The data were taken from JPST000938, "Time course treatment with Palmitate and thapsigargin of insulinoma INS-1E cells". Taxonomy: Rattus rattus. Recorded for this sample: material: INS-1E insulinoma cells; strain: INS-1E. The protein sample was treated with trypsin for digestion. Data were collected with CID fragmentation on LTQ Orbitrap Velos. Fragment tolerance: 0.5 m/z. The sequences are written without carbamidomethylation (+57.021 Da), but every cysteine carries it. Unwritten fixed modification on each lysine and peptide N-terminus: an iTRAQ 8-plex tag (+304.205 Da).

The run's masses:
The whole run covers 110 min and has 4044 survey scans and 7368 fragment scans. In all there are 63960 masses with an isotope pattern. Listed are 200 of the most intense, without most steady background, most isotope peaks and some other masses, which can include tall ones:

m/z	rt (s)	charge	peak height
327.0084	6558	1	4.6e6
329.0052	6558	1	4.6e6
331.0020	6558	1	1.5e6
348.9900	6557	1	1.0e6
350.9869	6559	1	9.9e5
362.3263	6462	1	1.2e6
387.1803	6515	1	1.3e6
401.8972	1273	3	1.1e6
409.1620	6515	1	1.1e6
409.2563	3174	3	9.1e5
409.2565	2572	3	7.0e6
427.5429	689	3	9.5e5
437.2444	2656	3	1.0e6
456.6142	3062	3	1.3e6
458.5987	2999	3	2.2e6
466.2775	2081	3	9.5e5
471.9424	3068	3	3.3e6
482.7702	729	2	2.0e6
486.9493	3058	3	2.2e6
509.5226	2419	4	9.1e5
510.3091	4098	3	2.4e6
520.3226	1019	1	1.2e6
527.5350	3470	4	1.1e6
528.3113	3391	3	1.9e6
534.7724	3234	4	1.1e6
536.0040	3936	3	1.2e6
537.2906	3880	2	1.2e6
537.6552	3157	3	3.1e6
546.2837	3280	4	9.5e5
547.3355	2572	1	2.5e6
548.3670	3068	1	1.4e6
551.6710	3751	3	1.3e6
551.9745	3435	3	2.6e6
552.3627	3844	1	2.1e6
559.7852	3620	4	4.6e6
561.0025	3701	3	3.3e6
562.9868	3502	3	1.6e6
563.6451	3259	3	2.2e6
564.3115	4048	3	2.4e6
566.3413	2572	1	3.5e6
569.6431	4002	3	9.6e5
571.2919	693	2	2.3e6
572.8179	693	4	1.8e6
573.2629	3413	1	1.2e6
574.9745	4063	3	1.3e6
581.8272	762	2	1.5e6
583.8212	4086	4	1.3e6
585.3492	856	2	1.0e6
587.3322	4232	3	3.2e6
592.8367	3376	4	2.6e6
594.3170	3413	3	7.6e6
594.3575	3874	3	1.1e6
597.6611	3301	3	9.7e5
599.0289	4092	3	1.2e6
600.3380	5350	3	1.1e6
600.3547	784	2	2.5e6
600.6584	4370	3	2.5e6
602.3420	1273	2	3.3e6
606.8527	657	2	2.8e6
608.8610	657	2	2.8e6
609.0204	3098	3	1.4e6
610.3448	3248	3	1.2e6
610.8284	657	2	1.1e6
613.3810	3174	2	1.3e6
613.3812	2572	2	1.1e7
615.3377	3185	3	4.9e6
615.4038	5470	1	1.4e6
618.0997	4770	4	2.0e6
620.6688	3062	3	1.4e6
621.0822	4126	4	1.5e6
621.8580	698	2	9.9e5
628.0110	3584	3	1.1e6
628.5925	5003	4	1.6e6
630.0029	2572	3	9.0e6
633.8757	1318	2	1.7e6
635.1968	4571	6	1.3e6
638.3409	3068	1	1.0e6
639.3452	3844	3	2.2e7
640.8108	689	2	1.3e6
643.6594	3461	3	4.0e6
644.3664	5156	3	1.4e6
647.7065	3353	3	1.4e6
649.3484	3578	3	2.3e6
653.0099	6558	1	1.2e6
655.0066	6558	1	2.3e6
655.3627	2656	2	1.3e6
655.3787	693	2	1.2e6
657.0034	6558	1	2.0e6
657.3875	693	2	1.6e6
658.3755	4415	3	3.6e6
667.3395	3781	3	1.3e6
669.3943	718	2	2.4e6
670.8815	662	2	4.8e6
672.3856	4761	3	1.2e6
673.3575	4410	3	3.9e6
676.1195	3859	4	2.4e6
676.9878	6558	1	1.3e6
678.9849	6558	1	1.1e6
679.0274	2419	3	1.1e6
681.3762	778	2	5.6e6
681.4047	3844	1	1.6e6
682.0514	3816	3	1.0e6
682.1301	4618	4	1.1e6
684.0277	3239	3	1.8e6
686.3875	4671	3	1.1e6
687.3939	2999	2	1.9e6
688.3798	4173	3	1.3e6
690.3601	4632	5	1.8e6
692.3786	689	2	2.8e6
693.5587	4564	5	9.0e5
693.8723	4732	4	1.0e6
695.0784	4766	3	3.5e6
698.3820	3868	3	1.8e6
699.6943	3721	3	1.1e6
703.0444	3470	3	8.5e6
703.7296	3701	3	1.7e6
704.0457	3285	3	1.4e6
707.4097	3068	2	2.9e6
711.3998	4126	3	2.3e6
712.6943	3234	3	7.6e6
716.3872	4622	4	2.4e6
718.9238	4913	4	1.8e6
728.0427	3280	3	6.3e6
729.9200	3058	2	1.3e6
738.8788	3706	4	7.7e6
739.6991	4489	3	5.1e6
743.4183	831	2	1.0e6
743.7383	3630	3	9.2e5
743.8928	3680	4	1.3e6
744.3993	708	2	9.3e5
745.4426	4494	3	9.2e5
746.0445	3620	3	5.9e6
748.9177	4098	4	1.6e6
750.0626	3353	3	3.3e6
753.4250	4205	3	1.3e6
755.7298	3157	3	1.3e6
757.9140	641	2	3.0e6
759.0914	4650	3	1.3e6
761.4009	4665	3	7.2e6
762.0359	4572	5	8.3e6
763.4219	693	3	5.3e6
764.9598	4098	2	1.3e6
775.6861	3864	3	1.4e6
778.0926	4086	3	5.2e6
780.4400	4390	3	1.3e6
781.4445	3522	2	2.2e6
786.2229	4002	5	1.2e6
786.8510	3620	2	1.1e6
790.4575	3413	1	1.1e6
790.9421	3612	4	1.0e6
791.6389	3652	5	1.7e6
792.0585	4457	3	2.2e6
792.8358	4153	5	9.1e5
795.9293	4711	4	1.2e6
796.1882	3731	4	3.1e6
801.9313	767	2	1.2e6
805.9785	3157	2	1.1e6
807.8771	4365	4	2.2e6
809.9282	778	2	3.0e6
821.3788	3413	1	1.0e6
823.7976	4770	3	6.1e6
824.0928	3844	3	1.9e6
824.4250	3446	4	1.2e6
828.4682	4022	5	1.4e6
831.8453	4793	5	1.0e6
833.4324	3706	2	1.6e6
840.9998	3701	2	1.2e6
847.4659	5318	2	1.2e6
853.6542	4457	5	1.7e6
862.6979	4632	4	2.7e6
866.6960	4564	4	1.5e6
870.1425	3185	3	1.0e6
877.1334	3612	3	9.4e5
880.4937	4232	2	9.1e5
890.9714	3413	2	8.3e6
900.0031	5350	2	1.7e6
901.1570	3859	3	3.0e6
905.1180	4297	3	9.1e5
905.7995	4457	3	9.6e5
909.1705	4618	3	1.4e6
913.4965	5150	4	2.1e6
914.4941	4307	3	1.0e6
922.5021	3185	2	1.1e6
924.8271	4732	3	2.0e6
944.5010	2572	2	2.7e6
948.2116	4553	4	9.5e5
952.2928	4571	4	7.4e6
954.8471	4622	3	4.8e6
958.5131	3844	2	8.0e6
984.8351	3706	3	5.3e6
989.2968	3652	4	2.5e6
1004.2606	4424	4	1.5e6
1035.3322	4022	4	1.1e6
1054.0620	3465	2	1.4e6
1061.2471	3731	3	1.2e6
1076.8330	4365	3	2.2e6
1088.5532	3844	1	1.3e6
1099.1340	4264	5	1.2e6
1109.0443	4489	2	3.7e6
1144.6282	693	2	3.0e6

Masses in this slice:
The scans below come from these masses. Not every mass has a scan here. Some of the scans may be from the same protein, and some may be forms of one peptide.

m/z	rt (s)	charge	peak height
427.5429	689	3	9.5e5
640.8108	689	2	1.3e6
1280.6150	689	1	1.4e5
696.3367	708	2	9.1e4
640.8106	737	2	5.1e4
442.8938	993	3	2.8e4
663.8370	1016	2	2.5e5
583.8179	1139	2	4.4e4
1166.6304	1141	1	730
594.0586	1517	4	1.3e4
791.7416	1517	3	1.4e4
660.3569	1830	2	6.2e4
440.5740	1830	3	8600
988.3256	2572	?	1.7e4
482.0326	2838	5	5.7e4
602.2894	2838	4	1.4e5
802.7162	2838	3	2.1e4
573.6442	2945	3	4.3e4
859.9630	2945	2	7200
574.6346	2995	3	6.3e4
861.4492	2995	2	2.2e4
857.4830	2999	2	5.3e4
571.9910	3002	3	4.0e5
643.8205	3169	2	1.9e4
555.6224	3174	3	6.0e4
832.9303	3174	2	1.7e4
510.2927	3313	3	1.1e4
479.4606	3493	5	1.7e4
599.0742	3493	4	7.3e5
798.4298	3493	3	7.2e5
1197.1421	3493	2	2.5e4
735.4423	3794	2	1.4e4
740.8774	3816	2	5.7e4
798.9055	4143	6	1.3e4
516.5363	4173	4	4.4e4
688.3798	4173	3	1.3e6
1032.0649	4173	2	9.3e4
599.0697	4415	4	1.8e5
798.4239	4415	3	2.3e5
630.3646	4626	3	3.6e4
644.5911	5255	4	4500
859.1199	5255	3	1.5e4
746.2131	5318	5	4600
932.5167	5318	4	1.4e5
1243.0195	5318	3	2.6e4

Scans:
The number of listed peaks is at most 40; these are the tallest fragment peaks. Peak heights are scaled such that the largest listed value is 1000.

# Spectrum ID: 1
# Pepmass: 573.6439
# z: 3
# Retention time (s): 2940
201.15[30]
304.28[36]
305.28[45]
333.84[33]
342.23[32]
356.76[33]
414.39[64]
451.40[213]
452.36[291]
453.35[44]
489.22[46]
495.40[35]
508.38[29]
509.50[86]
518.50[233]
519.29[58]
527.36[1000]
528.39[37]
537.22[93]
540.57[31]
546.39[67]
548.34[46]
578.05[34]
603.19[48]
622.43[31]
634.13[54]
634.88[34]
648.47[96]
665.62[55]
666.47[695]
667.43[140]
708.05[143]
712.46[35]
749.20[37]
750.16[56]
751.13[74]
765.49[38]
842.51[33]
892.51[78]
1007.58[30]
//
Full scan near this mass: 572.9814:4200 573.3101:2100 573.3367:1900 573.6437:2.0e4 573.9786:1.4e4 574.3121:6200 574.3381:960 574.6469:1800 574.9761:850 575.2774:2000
Peak annotations: {"451.40": "y1", "712.46": "y3", "356.76": "y3^2", "414.39": "y4^2", "527.36": "y6^2", "452.36": "b1", "666.47": "b3", "892.51": "b5", "1007.58": "b6", "518.50": "y6-18^2", "648.47": "b3-18", "495.40": "b6-18^2", "453.35": "b1 13C", "667.43": "b3 13C"}
Proposed sequence: FITPEDM[+15.9949]NK
Estimated probability: 99%
From: Heat shock 70 kDa protein 4L (Hspa4l, F7F2F3, Rattus norvegicus)

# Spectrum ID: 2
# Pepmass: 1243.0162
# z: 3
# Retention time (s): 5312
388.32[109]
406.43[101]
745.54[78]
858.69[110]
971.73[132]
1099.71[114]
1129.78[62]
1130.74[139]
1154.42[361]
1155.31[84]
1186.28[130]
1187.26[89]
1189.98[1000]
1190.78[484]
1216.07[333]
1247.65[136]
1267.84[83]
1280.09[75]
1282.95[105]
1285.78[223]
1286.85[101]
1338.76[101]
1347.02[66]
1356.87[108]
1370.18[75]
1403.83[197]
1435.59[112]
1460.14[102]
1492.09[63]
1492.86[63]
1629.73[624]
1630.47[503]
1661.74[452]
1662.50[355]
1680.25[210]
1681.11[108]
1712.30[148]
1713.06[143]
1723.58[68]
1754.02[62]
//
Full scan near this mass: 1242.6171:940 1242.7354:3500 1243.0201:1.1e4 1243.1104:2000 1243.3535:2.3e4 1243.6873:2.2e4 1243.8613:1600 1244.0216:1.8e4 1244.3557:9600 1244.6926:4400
Peak annotations: {"1186.28": "y20^2", "1435.59": "y25^2", "1492.09": "y26^2", "1661.74": "y29^2", "406.43": "b1", "745.54": "b4", "858.69": "b5", "971.73": "b6", "1099.71": "b7", "1285.78": "b9", "1356.87": "b10", "1267.84": "b9-18", "1338.76": "b10-18", "1286.85": "b9 13C"}
Proposed sequence: TPIEILQADAPPIIVGEEYPRNPLVLVYM[+15.9949]R
Estimated probability: 60%
Alternatives: other 40%
From: ubiquitinyl hydrolase 1 (Otud6b, A0A1W2Q6D9, Rattus norvegicus), if the peptide is right

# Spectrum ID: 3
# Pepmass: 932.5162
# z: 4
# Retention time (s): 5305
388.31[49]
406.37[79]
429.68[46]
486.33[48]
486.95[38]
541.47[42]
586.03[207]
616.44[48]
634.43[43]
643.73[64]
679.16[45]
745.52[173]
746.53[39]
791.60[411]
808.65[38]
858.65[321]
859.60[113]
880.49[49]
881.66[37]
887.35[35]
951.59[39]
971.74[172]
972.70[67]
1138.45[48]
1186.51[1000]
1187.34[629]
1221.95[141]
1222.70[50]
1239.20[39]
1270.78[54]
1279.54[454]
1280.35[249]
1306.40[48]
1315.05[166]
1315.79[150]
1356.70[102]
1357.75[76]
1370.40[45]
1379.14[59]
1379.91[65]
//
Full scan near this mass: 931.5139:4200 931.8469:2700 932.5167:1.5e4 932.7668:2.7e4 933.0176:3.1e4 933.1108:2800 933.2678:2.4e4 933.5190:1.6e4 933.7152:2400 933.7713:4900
Peak annotations: {"1186.51": "y20^2", "1221.95": "y21^2", "1279.54": "y22^2", "1315.05": "y23^2", "406.37": "b1", "616.44": "b3", "745.52": "b4", "858.65": "b5", "971.74": "b6", "586.03": "b8^2", "1356.70": "b10", "746.53": "b4 13C", "859.60": "b5 13C", "972.70": "b6 13C", "1357.75": "b10 13C"}
Proposed sequence: TPIEILQADAPPIIVGEEYPRNPLVLVYM[+15.9949]R
Estimated probability: 90%
From: ubiquitinyl hydrolase 1 (Otud6b, A0A1W2Q6D9, Rattus norvegicus)

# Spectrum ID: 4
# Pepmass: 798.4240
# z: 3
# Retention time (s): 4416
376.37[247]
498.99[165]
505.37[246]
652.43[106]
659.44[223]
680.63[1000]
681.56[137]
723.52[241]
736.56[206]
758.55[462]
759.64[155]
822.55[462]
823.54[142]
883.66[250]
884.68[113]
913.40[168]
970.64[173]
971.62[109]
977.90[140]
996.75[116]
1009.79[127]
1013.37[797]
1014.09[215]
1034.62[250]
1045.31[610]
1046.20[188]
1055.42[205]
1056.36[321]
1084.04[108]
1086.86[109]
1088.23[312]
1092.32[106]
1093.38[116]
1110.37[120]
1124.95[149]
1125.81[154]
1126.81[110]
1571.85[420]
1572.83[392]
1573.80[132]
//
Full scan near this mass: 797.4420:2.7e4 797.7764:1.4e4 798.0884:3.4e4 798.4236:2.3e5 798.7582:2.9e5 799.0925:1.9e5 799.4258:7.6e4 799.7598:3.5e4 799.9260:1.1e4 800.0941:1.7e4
Peak annotations: {"736.56": "y3", "883.66": "y4", "996.75": "y5", "498.99": "y5^2", "1125.81": "y6", "680.63": "y8^2", "1571.85": "y10", "1009.79": "y14^2", "376.37": "b1", "505.37": "b2", "652.43": "b3", "723.52": "b4", "822.55": "b5", "1034.62": "b7", "1110.37": "b14^2", "823.54": "b5 13C", "884.68": "y4 13C", "1126.81": "y6 13C", "1572.83": "y10 13C"}
Proposed sequence: AEM[+15.9949]AVPDFSELFKER
Estimated probability: 99%
From: Endoplasmic reticulum transmembrane helix translocase (Atp13a1, A6KAB6, Rattus norvegicus)

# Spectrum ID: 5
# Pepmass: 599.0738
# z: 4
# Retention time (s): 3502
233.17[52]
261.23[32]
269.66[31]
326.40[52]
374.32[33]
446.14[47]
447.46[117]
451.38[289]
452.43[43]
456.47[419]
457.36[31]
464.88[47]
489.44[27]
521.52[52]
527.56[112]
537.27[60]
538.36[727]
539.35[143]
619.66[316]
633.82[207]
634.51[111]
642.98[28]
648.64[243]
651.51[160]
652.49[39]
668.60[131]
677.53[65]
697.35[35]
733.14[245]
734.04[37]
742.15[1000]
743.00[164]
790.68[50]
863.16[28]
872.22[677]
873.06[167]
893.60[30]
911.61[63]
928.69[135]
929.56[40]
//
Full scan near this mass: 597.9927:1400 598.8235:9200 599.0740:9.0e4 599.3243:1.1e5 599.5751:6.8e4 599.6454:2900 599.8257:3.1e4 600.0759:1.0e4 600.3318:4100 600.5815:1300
Peak annotations: {"451.38": "y1", "538.36": "y2", "651.51": "y3", "326.40": "y3^2", "911.61": "y5", "456.47": "y5^2", "464.88": "b5^2", "633.82": "b8^2", "677.53": "b9^2", "742.15": "b10^2", "790.68": "b11^2", "872.22": "b12^2", "928.69": "b13^2", "893.60": "y5-18", "668.60": "b9-18^2", "452.43": "y1 13C", "539.35": "y2 13C"}
Proposed sequence: LDHEEPQLSEPYLSK
Estimated probability: 99%
From: Ganglioside-induced differentiation-associated protein 1-like 1 (Gdap1l1, B4F774, Rattus norvegicus)

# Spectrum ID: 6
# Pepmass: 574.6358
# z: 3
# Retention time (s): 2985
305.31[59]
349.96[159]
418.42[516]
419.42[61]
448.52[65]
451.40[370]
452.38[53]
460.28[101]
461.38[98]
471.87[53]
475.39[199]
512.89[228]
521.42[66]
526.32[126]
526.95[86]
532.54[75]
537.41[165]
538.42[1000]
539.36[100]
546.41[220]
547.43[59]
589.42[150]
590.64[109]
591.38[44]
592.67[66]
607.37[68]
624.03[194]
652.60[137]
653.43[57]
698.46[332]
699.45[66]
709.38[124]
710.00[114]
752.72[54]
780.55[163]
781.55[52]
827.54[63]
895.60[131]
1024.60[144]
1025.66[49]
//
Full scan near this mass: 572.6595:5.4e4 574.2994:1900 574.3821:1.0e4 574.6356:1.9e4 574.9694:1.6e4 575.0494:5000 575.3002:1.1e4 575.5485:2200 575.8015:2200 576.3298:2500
Peak annotations: {"451.40": "y1", "538.42": "y2", "698.46": "y3", "349.96": "y3^2", "827.54": "y4", "471.87": "y5^2", "418.42": "b1", "780.55": "b4", "895.60": "b5", "448.52": "b5^2", "1024.60": "b6", "512.89": "b6^2", "521.42": "y2-17", "526.95": "y6-18^2", "537.41": "a2", "652.60": "b3 or y8^2", "419.42": "b1 13C", "452.38": "y1 13C", "539.36": "y2 13C", "699.45": "y3 13C", "781.55": "b4 13C", "1025.66": "b6 13C"}
Proposed sequence: LFSQDECSK
Estimated probability: 99%
From: RNA demethylase ALKBH5 (Alkbh5, D3ZKD3, Rattus norvegicus)

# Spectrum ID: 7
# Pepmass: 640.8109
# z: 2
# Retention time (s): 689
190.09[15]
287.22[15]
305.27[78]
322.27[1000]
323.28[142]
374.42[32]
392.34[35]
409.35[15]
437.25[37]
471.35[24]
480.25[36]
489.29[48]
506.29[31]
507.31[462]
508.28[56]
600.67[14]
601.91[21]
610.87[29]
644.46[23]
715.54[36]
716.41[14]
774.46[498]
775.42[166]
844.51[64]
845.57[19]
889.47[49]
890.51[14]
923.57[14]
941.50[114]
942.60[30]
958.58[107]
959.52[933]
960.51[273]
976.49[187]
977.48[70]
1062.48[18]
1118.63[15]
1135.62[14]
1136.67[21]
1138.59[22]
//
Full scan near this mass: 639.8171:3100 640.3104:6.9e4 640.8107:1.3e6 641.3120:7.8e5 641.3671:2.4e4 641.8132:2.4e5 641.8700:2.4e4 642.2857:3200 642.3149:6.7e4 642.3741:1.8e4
Peak annotations: {"322.27": "y2", "437.25": "y3", "774.46": "y6", "889.47": "y7", "392.34": "b1", "507.31": "b2", "644.46": "b3", "715.54": "b4", "844.51": "b5", "959.52": "b6", "305.27": "y2-17", "489.29": "b2-18", "941.50": "b6-18", "508.28": "b2 13C", "716.41": "b4 13C", "775.42": "y6 13C", "845.57": "b5 13C", "890.51": "y7 13C", "942.60": "b6-18 13C", "960.51": "b6 13C"}
Proposed sequence: SDHAEDFR
Estimated probability: 99%
From: Peroxiredoxin-2 (Prdx2, P35704, Rattus norvegicus)

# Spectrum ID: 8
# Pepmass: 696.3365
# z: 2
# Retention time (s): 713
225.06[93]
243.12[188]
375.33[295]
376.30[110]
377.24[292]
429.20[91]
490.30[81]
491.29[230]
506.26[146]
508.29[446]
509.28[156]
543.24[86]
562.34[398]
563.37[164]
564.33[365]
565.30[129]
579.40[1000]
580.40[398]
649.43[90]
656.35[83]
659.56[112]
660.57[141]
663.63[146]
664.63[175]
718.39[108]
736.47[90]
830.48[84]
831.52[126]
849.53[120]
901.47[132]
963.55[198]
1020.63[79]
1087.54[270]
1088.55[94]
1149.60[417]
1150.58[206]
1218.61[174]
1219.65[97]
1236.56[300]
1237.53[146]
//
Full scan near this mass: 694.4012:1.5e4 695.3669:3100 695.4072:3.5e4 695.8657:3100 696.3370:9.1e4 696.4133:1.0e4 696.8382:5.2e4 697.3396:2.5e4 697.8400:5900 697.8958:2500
Peak annotations: {"243.12": "y2", "429.20": "y4", "543.24": "y5", "656.35": "y6", "830.48": "y8", "901.47": "y9", "491.29": "b2", "562.34": "b3", "649.43": "b4", "736.47": "b5", "849.53": "b6", "963.55": "b7", "1020.63": "b8", "1149.60": "b9", "1236.56": "b10", "225.06": "y2-18", "718.39": "b5-18", "831.52": "b6-18", "1218.61": "b10-18", "563.37": "b3 13C", "1150.58": "b9 13C", "1219.65": "b10-18 13C", "1237.53": "b10 13C"}
Proposed sequence: GEASSLNGESH
Estimated probability: 99%
From: YY1 associated factor 2 (Yaf2, D3ZII7, Rattus norvegicus)

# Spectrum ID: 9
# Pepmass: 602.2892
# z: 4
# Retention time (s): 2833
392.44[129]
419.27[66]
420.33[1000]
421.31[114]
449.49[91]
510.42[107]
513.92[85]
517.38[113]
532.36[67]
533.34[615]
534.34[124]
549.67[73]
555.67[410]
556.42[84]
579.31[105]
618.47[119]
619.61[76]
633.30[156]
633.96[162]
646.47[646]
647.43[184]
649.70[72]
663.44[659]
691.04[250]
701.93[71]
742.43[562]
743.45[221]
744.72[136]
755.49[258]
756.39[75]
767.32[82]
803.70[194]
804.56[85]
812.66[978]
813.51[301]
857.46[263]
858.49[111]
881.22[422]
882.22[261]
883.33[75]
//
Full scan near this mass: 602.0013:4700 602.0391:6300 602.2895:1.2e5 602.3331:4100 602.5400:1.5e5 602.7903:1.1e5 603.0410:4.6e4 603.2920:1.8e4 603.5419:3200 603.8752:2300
Peak annotations: {"579.31": "y4", "742.43": "y5", "857.46": "y6", "633.30": "y9^2", "691.04": "y10^2", "812.66": "y12^2", "881.22": "y13^2", "663.44": "y15^3", "420.33": "b1", "533.34": "b2", "646.47": "b3", "449.49": "b5^2", "513.92": "b6^2", "649.70": "b8^2", "701.93": "b14^3", "618.47": "a3", "555.67": "y8^2 or b11^3", "755.49": "y11^2 or a4", "421.31": "b1 13C", "534.34": "b2 13C", "647.43": "b3 13C", "743.45": "y5 13C", "858.49": "y6 13C"}
Proposed sequence: DLLHNEDRHDDYFQER
Estimated probability: 99%
From: Cleavage and polyadenylation specificity factor subunit 7 (Cpsf7, Q5XI29, Rattus norvegicus)

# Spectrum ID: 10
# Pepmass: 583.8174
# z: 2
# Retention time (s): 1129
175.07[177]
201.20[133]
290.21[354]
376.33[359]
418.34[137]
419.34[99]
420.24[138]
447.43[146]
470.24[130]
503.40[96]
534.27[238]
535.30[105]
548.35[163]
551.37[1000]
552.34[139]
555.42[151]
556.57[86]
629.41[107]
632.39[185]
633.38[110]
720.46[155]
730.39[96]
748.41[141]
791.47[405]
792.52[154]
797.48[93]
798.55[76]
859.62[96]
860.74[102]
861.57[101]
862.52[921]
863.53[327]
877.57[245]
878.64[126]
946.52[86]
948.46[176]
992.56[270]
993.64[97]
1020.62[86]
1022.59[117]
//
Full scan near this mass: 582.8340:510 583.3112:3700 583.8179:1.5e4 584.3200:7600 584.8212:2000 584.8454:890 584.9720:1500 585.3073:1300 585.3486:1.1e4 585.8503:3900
Peak annotations: {"175.07": "y1", "290.21": "y2", "633.38": "y5", "720.46": "y6", "791.47": "y7", "376.33": "b1", "447.43": "b2", "534.27": "b3", "748.41": "b5", "877.57": "b6", "992.56": "b7", "629.41": "b4-18", "859.62": "b6-18", "535.30": "b3 13C", "792.52": "y7 13C", "878.64": "b6 13C", "993.64": "b7 13C"}
Proposed sequence: AASLTEDR
Estimated probability: 99%
From: Eukaryotic translation initiation factor 4 gamma 1 (Eif4g1, D3ZU13, Rattus norvegicus)

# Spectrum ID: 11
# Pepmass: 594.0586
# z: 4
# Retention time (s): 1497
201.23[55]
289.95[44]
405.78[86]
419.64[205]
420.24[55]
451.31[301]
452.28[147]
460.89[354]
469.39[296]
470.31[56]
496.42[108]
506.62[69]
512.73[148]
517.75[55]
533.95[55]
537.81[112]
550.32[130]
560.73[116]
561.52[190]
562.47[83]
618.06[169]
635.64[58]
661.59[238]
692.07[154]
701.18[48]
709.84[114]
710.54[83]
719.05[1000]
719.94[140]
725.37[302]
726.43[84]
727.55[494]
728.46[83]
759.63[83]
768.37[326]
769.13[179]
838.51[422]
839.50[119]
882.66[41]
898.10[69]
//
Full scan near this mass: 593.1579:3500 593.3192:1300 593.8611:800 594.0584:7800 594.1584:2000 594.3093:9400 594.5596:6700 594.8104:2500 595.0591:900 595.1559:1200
Peak annotations: {"451.31": "y1", "460.89": "y6^2", "496.42": "y7^2", "618.06": "y9^2", "661.59": "y10^2", "719.05": "y11^2", "768.37": "y12^2", "512.73": "y12^3", "725.37": "b4", "838.51": "b5", "469.39": "b6^2", "692.07": "b10^2", "727.55": "b11^2", "759.63": "y12-18^2", "561.52": "b8-18^2", "726.43": "b4 13C", "839.50": "b5 13C"}
Proposed sequence: M[+15.9949]SGEIVDSSRAPGGEEK
Estimated probability: 99%
From: Marker of proliferation Ki-67 (Mki67, D4A0Y6, Rattus norvegicus)

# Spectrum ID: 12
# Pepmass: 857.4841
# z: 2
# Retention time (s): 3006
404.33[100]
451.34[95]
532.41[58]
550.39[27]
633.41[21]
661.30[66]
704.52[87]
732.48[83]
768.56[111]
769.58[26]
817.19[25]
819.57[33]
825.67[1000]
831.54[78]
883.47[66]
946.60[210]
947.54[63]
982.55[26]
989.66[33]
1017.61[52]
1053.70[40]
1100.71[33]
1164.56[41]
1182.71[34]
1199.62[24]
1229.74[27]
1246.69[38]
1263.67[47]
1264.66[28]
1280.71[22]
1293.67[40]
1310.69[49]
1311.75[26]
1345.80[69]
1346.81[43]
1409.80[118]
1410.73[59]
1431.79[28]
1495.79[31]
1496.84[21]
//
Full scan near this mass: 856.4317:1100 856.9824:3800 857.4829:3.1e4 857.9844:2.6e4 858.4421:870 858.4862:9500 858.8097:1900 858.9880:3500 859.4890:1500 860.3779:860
Peak annotations: {"451.34": "y1", "550.39": "y2", "768.56": "y4", "883.47": "y5", "982.55": "y6", "1053.70": "y7", "1182.71": "y8", "1310.69": "y9", "404.33": "b1", "661.30": "b3", "732.48": "b4", "831.54": "b5", "946.60": "b6", "1017.61": "b7", "1164.56": "b8", "1263.67": "b9", "1293.67": "y9-17", "1246.69": "b9-17", "633.41": "a3", "704.52": "a4", "989.66": "a7", "769.58": "y4 13C", "947.54": "b6 13C", "1264.66": "b9 13C", "1311.75": "y9 13C"}
Proposed sequence: VQEAVDAM[+15.9949]VK
Estimated probability: 99%
From: Protein FAM136A (Fam136a, B0BN94, Rattus norvegicus)

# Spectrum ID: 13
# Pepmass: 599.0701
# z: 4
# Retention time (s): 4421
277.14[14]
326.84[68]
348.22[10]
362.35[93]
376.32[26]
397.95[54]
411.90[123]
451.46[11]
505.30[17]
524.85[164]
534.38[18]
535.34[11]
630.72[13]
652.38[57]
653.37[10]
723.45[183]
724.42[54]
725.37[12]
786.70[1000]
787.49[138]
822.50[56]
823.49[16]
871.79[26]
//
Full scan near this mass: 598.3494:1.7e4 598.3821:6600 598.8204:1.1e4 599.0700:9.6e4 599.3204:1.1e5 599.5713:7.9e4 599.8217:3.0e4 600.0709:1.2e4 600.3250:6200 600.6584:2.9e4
The same neutral mass as scan 4, in a different charge state and at about the same time. Recurring here: scan 4's b1, b2, b3, b4 and b5.
Peak annotations: {"786.70": "y10^2", "524.85": "y10^3", "871.79": "y12^2", "376.32": "b1", "505.30": "b2", "652.38": "b3", "326.84": "b3^2", "723.45": "b4", "362.35": "b4^2", "822.50": "b5", "411.90": "b5^2", "653.37": "b3 13C", "724.42": "b4 13C", "823.49": "b5 13C"}
Proposed sequence: AEM[+15.9949]AVPDFSELFKER
Estimated probability: 90%
From: Endoplasmic reticulum transmembrane helix translocase (Atp13a1, A6KAB6, Rattus norvegicus)

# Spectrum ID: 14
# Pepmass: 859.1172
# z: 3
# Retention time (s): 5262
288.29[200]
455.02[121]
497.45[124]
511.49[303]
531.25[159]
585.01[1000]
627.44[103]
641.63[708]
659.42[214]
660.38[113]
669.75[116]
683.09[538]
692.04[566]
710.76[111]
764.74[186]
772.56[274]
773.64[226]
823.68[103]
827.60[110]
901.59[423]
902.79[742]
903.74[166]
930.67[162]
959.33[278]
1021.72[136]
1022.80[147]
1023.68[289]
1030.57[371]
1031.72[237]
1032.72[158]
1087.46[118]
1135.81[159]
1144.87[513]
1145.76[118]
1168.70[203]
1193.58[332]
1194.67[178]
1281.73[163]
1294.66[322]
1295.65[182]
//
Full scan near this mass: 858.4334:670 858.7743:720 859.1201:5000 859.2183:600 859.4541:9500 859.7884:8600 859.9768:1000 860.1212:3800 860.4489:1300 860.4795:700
Peak annotations: {"288.29": "y2", "531.25": "y4", "659.42": "y5", "772.56": "y6", "901.59": "y7", "1030.57": "y8", "1193.58": "y9", "1294.66": "y10", "455.02": "b5^2", "1021.72": "b6", "511.49": "b6^2", "1168.70": "b7", "585.01": "b7^2", "1281.73": "b8", "641.63": "b8^2", "692.04": "b9^2", "902.79": "b12^2", "959.33": "b13^2", "1087.46": "b15^2", "1144.87": "b16^2", "683.09": "b9-18^2", "1135.81": "b16-18^2", "660.38": "y5 13C", "1031.72": "y8 13C", "1194.67": "y9 13C", "1295.65": "y10 13C"}
Proposed sequence: GRENFLFITYEELQQDLR
Estimated probability: 99%
From: Sulfotransferase 2B1 (Sult2b1, Q29YR5, Rattus norvegicus)

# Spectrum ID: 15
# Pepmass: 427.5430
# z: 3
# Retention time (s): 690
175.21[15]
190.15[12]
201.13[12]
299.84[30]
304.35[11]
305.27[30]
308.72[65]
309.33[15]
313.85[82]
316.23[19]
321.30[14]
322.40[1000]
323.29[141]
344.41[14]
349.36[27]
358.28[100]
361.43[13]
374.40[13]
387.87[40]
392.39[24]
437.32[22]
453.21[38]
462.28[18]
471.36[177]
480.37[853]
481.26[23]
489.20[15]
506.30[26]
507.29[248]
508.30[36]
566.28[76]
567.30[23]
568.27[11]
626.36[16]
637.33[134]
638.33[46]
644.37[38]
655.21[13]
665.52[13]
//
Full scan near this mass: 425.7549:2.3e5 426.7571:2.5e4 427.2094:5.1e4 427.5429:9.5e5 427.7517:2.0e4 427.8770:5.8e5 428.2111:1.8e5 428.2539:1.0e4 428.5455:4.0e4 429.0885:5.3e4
Same neutral mass as scan 7, in a different charge state and at about the same time. The peaks in common include that scan's b1, b2, b3, y2 and y3.
Peak annotations: {"322.40": "y2", "437.32": "y3", "566.28": "y4", "637.33": "y5", "387.87": "y6^2", "392.39": "b1", "507.29": "b2", "644.37": "b3", "358.28": "b4^2", "480.37": "b6^2", "305.27": "y2-17", "313.85": "b3-18^2", "349.36": "b4-18^2", "471.36": "b6-18^2", "508.30": "b2 13C", "567.30": "y4 13C", "638.33": "y5 13C"}
Proposed sequence: SDHAEDFR
Estimated probability: 99%
From: Peroxiredoxin-2 (Prdx2, P35704, Rattus norvegicus)

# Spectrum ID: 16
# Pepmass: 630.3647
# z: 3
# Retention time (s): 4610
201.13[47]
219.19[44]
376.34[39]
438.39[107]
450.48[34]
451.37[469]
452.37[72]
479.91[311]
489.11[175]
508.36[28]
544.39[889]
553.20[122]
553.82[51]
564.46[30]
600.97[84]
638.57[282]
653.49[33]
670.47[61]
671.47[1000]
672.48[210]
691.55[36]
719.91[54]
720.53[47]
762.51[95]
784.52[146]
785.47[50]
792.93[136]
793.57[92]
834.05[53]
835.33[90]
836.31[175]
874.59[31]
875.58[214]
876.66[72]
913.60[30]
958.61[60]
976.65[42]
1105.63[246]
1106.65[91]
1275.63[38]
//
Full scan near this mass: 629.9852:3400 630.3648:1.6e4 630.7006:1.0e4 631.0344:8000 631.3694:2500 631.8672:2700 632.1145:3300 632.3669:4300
Peak annotations: {"451.37": "y1", "671.47": "y3", "784.52": "y4", "913.60": "y5", "564.46": "y7^2", "376.34": "b1", "691.55": "b4", "762.51": "b5", "875.58": "b6", "438.39": "b6^2", "976.65": "b7", "489.11": "b7^2", "1105.63": "b8", "553.20": "b8^2", "1275.63": "b10", "638.57": "b10^2", "719.91": "b11^2", "653.49": "y3-18", "958.61": "b7-18", "479.91": "b7-18^2", "544.39": "b8-18^2", "600.97": "b9-18^2", "452.37": "y1 13C", "672.48": "y3 13C", "785.47": "y4 13C", "876.66": "b6 13C", "1106.65": "b8 13C"}
Proposed sequence: ALSDALTELGYK
Estimated probability: 99%
From: Serine hydroxymethyltransferase (Shmt1, Q6TXG7, Rattus norvegicus)

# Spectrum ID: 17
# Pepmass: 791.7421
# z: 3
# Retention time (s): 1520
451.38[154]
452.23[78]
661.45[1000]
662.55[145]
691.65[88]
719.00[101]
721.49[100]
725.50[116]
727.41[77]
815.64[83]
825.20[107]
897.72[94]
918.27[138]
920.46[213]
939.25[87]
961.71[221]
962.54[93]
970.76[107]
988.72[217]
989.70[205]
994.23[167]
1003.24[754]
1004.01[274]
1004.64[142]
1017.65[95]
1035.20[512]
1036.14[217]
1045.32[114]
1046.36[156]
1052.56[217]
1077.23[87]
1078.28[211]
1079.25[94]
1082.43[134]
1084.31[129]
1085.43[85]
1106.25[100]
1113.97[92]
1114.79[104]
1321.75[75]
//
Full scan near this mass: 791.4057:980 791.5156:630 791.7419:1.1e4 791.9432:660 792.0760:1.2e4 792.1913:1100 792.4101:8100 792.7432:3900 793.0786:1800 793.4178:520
The same neutral mass as scan 11, in a different charge state and at about the same time. Shared peaks include scan 11's b4, b11^2, y1 and y10^2.
Peak annotations: {"451.38": "y1", "920.46": "y6", "1321.75": "y10", "661.45": "y10^2", "825.20": "y13^2", "918.27": "y15^2", "961.71": "y16^2", "725.50": "b4", "1052.56": "b7", "727.41": "b11^2", "897.72": "b15^2"}
Proposed sequence: M[+15.9949]SGEIVDSSRAPGGEEK
Estimated probability: 99%
From: Marker of proliferation Ki-67 (Mki67, D4A0Y6, Rattus norvegicus)

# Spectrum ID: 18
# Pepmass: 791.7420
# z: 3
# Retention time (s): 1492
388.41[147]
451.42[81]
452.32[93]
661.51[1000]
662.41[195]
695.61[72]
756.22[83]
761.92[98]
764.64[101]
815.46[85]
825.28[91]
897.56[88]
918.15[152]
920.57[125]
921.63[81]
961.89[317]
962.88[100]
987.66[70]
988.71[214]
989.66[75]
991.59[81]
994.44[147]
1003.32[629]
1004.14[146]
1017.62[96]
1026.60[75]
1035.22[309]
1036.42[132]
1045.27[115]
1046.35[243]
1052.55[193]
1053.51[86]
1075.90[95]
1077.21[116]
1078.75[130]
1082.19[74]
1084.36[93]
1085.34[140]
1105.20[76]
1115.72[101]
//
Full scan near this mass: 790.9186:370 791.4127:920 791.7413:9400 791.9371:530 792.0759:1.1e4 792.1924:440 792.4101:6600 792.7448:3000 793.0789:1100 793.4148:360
Same precursor as scan 17 and at about the same time. Recurring here: that scan's b7, b15^2, y1, y6, y10^2, y13^2 and y15^2.
Peak annotations: {"451.42": "y1", "920.57": "y6", "991.59": "y7", "661.51": "y10^2", "825.28": "y13^2", "918.15": "y15^2", "452.32": "b1", "1052.55": "b7", "897.56": "b15^2", "961.89": "b16^2 or y16^2", "921.63": "y6 13C", "1053.51": "b7 13C"}
Proposed sequence: M[+15.9949]SGEIVDSSRAPGGEEK
Estimated probability: 99%
From: Marker of proliferation Ki-67 (Mki67, D4A0Y6, Rattus norvegicus)

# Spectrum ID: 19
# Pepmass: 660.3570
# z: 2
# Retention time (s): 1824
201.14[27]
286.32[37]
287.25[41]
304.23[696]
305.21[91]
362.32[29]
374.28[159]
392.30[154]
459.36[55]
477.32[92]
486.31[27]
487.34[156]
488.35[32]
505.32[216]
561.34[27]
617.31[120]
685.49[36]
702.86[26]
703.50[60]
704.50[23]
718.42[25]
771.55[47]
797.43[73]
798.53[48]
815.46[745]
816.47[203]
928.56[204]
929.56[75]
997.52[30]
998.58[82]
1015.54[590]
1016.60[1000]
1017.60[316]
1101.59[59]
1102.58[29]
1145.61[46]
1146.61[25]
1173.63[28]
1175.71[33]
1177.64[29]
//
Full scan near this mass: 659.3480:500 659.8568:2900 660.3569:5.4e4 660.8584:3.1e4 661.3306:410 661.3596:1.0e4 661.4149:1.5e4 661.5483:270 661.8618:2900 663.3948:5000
Peak annotations: {"304.23": "y2", "617.31": "y5", "718.42": "y6", "815.46": "y7", "928.56": "y8", "392.30": "b1", "505.32": "b2", "703.50": "b4", "1016.60": "b7", "1145.61": "b8", "286.32": "y2-18", "287.25": "y2-17", "797.43": "y7-18", "487.34": "b2-18", "685.49": "b4-18", "998.58": "b7-18", "477.32": "a2", "704.50": "b4 13C", "798.53": "y7-18 13C", "816.47": "y7 13C", "929.56": "y8 13C", "1017.60": "b7 13C", "1146.61": "b8 13C"}
Proposed sequence: SLPTPTDER
Estimated probability: 99%
From: Proline-rich coiled-coil 2C (Prrc2c, A0ABK0LXS5, Rattus norvegicus)

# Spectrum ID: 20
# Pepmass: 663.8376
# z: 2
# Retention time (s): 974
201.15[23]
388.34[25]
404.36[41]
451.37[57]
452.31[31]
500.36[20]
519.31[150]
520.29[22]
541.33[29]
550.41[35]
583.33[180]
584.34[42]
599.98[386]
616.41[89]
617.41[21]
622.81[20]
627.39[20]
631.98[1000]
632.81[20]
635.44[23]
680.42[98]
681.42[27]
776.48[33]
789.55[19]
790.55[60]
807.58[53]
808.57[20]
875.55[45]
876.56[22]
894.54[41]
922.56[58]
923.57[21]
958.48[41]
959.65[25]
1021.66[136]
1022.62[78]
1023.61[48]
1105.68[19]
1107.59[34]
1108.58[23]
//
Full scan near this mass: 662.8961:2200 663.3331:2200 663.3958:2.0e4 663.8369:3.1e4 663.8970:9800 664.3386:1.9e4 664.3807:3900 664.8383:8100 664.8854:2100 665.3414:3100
Peak annotations: {"500.36": "y4", "875.55": "y7", "680.42": "b3", "681.42": "b3 13C", "876.56": "y7 13C"}
Proposed sequence: M[+15.9949]IDM[+15.9949]PVER
Estimated probability: 90%
From: RNA-binding protein with serine-rich domain 1 (Rnps1, Q6AYK1, Rattus norvegicus)

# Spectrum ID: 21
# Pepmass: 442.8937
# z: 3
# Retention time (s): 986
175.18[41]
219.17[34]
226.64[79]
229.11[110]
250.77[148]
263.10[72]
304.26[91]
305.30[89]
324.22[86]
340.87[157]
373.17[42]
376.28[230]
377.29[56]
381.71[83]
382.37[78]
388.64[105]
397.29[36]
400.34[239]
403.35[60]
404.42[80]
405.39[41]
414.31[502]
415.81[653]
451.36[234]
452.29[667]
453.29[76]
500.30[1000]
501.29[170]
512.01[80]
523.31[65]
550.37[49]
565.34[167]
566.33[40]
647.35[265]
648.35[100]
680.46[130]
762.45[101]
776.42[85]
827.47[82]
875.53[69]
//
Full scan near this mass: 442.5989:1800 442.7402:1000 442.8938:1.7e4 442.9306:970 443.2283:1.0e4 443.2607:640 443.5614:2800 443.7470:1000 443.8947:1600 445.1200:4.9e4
The same neutral mass as scan 20, at another charge and at about the same time. Recurring here: that scan's b3, y4 and y7.
Peak annotations: {"175.18": "y1", "304.26": "y2", "403.35": "y3", "500.30": "y4", "250.77": "y4^2", "647.35": "y5", "324.22": "y5^2", "762.45": "y6", "381.71": "y6^2", "875.53": "y7", "452.29": "b1", "226.64": "b1^2", "565.34": "b2", "680.46": "b3", "340.87": "b3^2", "827.47": "b4", "414.31": "b4^2", "453.29": "b1 13C", "501.29": "y4 13C", "566.33": "b2 13C", "648.35": "y5 13C"}
Proposed sequence: M[+15.9949]IDM[+15.9949]PVER
Estimated probability: 99%
From: RNA-binding protein with serine-rich domain 1 (Rnps1, Q6AYK1, Rattus norvegicus)

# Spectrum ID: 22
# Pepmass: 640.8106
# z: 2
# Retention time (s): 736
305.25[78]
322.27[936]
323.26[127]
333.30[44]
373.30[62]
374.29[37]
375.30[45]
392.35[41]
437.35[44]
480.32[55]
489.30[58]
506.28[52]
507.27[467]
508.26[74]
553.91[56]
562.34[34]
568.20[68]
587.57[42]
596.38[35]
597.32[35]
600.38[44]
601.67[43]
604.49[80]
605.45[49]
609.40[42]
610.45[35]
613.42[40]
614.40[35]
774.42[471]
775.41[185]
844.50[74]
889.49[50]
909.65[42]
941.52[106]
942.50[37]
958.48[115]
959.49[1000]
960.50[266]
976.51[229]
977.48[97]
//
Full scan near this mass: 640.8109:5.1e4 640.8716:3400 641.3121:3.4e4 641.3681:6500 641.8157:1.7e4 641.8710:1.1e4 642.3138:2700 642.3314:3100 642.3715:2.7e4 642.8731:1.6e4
Same neutral mass as scan 15, at another charge. The peaks in common include scan 15's b1, b2, y2 and y3.
Peak annotations: {"322.27": "y2", "437.35": "y3", "774.42": "y6", "889.49": "y7", "392.35": "b1", "507.27": "b2", "844.50": "b5", "959.49": "b6", "305.25": "y2-17", "489.30": "b2-18", "941.52": "b6-18", "508.26": "b2 13C", "775.41": "y6 13C", "942.50": "b6-18 13C", "960.50": "b6 13C"}
Proposed sequence: SDHAEDFR
Estimated probability: 98%
From: Peroxiredoxin-2 (Prdx2, P35704, Rattus norvegicus)

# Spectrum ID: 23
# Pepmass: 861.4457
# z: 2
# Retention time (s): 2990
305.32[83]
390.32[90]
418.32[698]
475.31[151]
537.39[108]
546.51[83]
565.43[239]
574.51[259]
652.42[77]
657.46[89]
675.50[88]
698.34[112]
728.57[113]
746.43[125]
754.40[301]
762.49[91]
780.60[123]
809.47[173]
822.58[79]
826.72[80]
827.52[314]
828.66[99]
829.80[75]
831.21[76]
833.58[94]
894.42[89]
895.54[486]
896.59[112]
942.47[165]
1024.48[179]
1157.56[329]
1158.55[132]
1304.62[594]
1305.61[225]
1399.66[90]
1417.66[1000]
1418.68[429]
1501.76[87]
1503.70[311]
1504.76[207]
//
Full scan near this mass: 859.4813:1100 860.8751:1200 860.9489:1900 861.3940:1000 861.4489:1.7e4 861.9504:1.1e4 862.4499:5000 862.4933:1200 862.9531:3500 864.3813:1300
Same neutral mass as scan 6, at another charge and at about the same time. Recurring here: scan 6's b1, b4, b5, b6, y3 and y4.
Peak annotations: {"698.34": "y3", "827.52": "y4", "942.47": "y5", "1157.56": "y7", "1304.62": "y8", "418.32": "b1", "565.43": "b2", "652.42": "b3", "780.60": "b4", "895.54": "b5", "1024.48": "b6", "809.47": "y4-18", "762.49": "b4-18", "390.32": "a1", "537.39": "a2", "828.66": "y4 13C", "896.59": "b5 13C", "1158.55": "y7 13C", "1305.61": "y8 13C"}
Proposed sequence: LFSQDECSK
Estimated probability: 90%
From: RNA demethylase ALKBH5 (Alkbh5, D3ZKD3, Rattus norvegicus)

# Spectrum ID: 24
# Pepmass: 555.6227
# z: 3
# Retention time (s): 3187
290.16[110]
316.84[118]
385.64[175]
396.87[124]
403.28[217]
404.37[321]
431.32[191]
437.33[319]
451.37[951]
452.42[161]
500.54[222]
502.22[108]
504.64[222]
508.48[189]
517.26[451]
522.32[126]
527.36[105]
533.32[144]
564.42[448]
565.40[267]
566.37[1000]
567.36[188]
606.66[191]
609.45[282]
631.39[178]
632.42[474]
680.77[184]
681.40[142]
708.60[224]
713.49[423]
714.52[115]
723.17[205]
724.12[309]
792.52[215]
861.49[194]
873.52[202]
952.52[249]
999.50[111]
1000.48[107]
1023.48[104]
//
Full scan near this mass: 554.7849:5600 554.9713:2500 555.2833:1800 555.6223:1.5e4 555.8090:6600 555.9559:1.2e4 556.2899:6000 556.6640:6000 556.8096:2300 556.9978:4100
Peak annotations: {"451.37": "y1", "566.37": "y2", "713.49": "y3", "873.52": "y4", "437.33": "y4^2", "517.26": "y5^2", "631.39": "y7^2", "404.37": "b1", "533.32": "b2", "632.42": "b3", "792.52": "b4", "396.87": "b4^2", "952.52": "b5", "508.48": "y5-18^2", "452.42": "y1 13C", "567.36": "y2 13C", "714.52": "y3 13C"}
Proposed sequence: VEVCCFDK
Estimated probability: 99%
From: Endoplasmic reticulum transmembrane helix translocase (Atp13a1, A6KAB6, Rattus norvegicus)

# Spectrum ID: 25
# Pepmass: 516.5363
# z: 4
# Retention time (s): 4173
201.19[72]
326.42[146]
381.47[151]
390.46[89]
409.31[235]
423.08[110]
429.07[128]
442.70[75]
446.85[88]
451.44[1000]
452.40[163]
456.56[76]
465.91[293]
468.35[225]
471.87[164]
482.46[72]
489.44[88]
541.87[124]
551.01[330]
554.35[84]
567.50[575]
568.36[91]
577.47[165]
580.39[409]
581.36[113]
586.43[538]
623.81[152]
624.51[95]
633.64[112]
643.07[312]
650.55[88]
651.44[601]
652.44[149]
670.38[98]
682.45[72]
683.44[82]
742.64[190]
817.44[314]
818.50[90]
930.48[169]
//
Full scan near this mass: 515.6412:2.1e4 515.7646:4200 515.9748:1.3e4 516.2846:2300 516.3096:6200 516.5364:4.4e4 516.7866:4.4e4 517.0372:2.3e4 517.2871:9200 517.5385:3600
Peak annotations: {"451.44": "y1", "580.39": "y2", "651.44": "y3", "326.42": "y3^2", "390.46": "y4^2", "446.85": "y5^2", "482.46": "y6^2", "567.50": "y8^2", "623.81": "y9^2", "468.35": "b1", "670.38": "b3", "817.44": "b4", "930.48": "b5", "551.01": "b7^2", "586.43": "b8^2", "643.07": "b9^2", "742.64": "b11^2", "541.87": "b7-18^2", "577.47": "b8-18^2", "452.40": "y1 13C", "581.36": "y2 13C", "652.44": "y3 13C", "818.50": "b4 13C"}
Proposed sequence: YSDM[+15.9949]IVAAIQAEK
Estimated probability: 99%
From: Histone H1.0 (H1-0, P43278, Rattus norvegicus)

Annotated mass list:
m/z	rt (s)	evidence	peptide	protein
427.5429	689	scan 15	SDHAEDFR	Prdx2
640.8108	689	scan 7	SDHAEDFR	Prdx2
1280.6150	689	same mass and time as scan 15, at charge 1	SDHAEDFR	Prdx2
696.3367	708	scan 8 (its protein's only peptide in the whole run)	GEASSLNGESH	Yaf2 (rests on one peptide)
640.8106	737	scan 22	SDHAEDFR	Prdx2
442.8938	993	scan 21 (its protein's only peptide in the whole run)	M[+15.9949]IDM[+15.9949]PVER	Rnps1 (rests on one peptide)
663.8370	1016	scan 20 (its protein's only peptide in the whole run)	M[+15.9949]IDM[+15.9949]PVER	Rnps1 (rests on one peptide)
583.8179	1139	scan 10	AASLTEDR	Eif4g1
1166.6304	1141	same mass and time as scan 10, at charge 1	AASLTEDR	Eif4g1
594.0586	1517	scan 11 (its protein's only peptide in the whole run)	M[+15.9949]SGEIVDSSRAPGGEEK	Mki67 (rests on one peptide)
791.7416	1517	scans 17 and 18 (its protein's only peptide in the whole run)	M[+15.9949]SGEIVDSSRAPGGEEK	Mki67 (rests on one peptide)
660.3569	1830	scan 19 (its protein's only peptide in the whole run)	SLPTPTDER	Prrc2c (rests on one peptide)
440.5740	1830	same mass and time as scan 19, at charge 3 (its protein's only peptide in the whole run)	SLPTPTDER	Prrc2c (rests on one peptide)
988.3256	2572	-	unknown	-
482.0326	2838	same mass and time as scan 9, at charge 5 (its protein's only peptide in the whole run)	DLLHNEDRHDDYFQER	Cpsf7 (rests on one peptide)
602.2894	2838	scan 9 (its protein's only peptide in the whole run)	DLLHNEDRHDDYFQER	Cpsf7 (rests on one peptide)
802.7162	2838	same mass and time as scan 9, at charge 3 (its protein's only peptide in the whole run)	DLLHNEDRHDDYFQER	Cpsf7 (rests on one peptide)
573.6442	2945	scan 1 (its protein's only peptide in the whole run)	FITPEDM[+15.9949]NK	Hspa4l (rests on one peptide)
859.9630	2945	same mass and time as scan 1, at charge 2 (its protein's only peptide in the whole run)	FITPEDM[+15.9949]NK	Hspa4l (rests on one peptide)
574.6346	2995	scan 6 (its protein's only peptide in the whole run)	LFSQDECSK	Alkbh5 (rests on one peptide)
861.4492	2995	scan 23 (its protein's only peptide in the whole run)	LFSQDECSK	Alkbh5 (rests on one peptide)
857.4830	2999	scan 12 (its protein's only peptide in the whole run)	VQEAVDAM[+15.9949]VK	Fam136a (rests on one peptide)
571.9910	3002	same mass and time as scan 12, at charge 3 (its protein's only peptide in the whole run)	VQEAVDAM[+15.9949]VK	Fam136a (rests on one peptide)
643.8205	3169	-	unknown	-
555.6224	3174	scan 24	VEVCCFDK	Atp13a1
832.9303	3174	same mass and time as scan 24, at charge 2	VEVCCFDK	Atp13a1
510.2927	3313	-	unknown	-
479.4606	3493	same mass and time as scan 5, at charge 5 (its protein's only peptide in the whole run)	LDHEEPQLSEPYLSK	Gdap1l1 (rests on one peptide)
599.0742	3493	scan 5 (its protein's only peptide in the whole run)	LDHEEPQLSEPYLSK	Gdap1l1 (rests on one peptide)
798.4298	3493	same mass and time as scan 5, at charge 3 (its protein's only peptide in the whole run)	LDHEEPQLSEPYLSK	Gdap1l1 (rests on one peptide)
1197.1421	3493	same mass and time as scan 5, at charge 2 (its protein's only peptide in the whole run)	LDHEEPQLSEPYLSK	Gdap1l1 (rests on one peptide)
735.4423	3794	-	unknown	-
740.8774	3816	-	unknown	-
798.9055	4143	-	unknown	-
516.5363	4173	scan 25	YSDM[+15.9949]IVAAIQAEK	H1-0
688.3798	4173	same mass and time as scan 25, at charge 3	YSDM[+15.9949]IVAAIQAEK	H1-0
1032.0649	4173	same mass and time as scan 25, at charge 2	YSDM[+15.9949]IVAAIQAEK	H1-0
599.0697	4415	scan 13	AEM[+15.9949]AVPDFSELFKER	Atp13a1
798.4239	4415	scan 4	AEM[+15.9949]AVPDFSELFKER	Atp13a1
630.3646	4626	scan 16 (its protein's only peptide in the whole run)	ALSDALTELGYK	Shmt1 (rests on one peptide)
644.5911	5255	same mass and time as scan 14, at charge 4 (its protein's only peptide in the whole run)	GRENFLFITYEELQQDLR	Sult2b1 (rests on one peptide)
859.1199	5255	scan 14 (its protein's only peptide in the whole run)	GRENFLFITYEELQQDLR	Sult2b1 (rests on one peptide)
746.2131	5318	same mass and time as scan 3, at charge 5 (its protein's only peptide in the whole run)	TPIEILQADAPPIIVGEEYPRNPLVLVYM[+15.9949]R	Otud6b (rests on one peptide)
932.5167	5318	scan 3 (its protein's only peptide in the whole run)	TPIEILQADAPPIIVGEEYPRNPLVLVYM[+15.9949]R	Otud6b (rests on one peptide)
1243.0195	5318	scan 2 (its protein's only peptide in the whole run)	TPIEILQADAPPIIVGEEYPRNPLVLVYM[+15.9949]R (uncertain)	Otud6b, if the peptide is right (rests on one peptide)

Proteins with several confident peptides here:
- Scans 4, 13 and 24: 2 peptides of Endoplasmic reticulum transmembrane helix translocase (Atp13a1, A6KAB6, Rattus norvegicus). These scans cover residues 221-235 and 521-528 of its 1197 residues.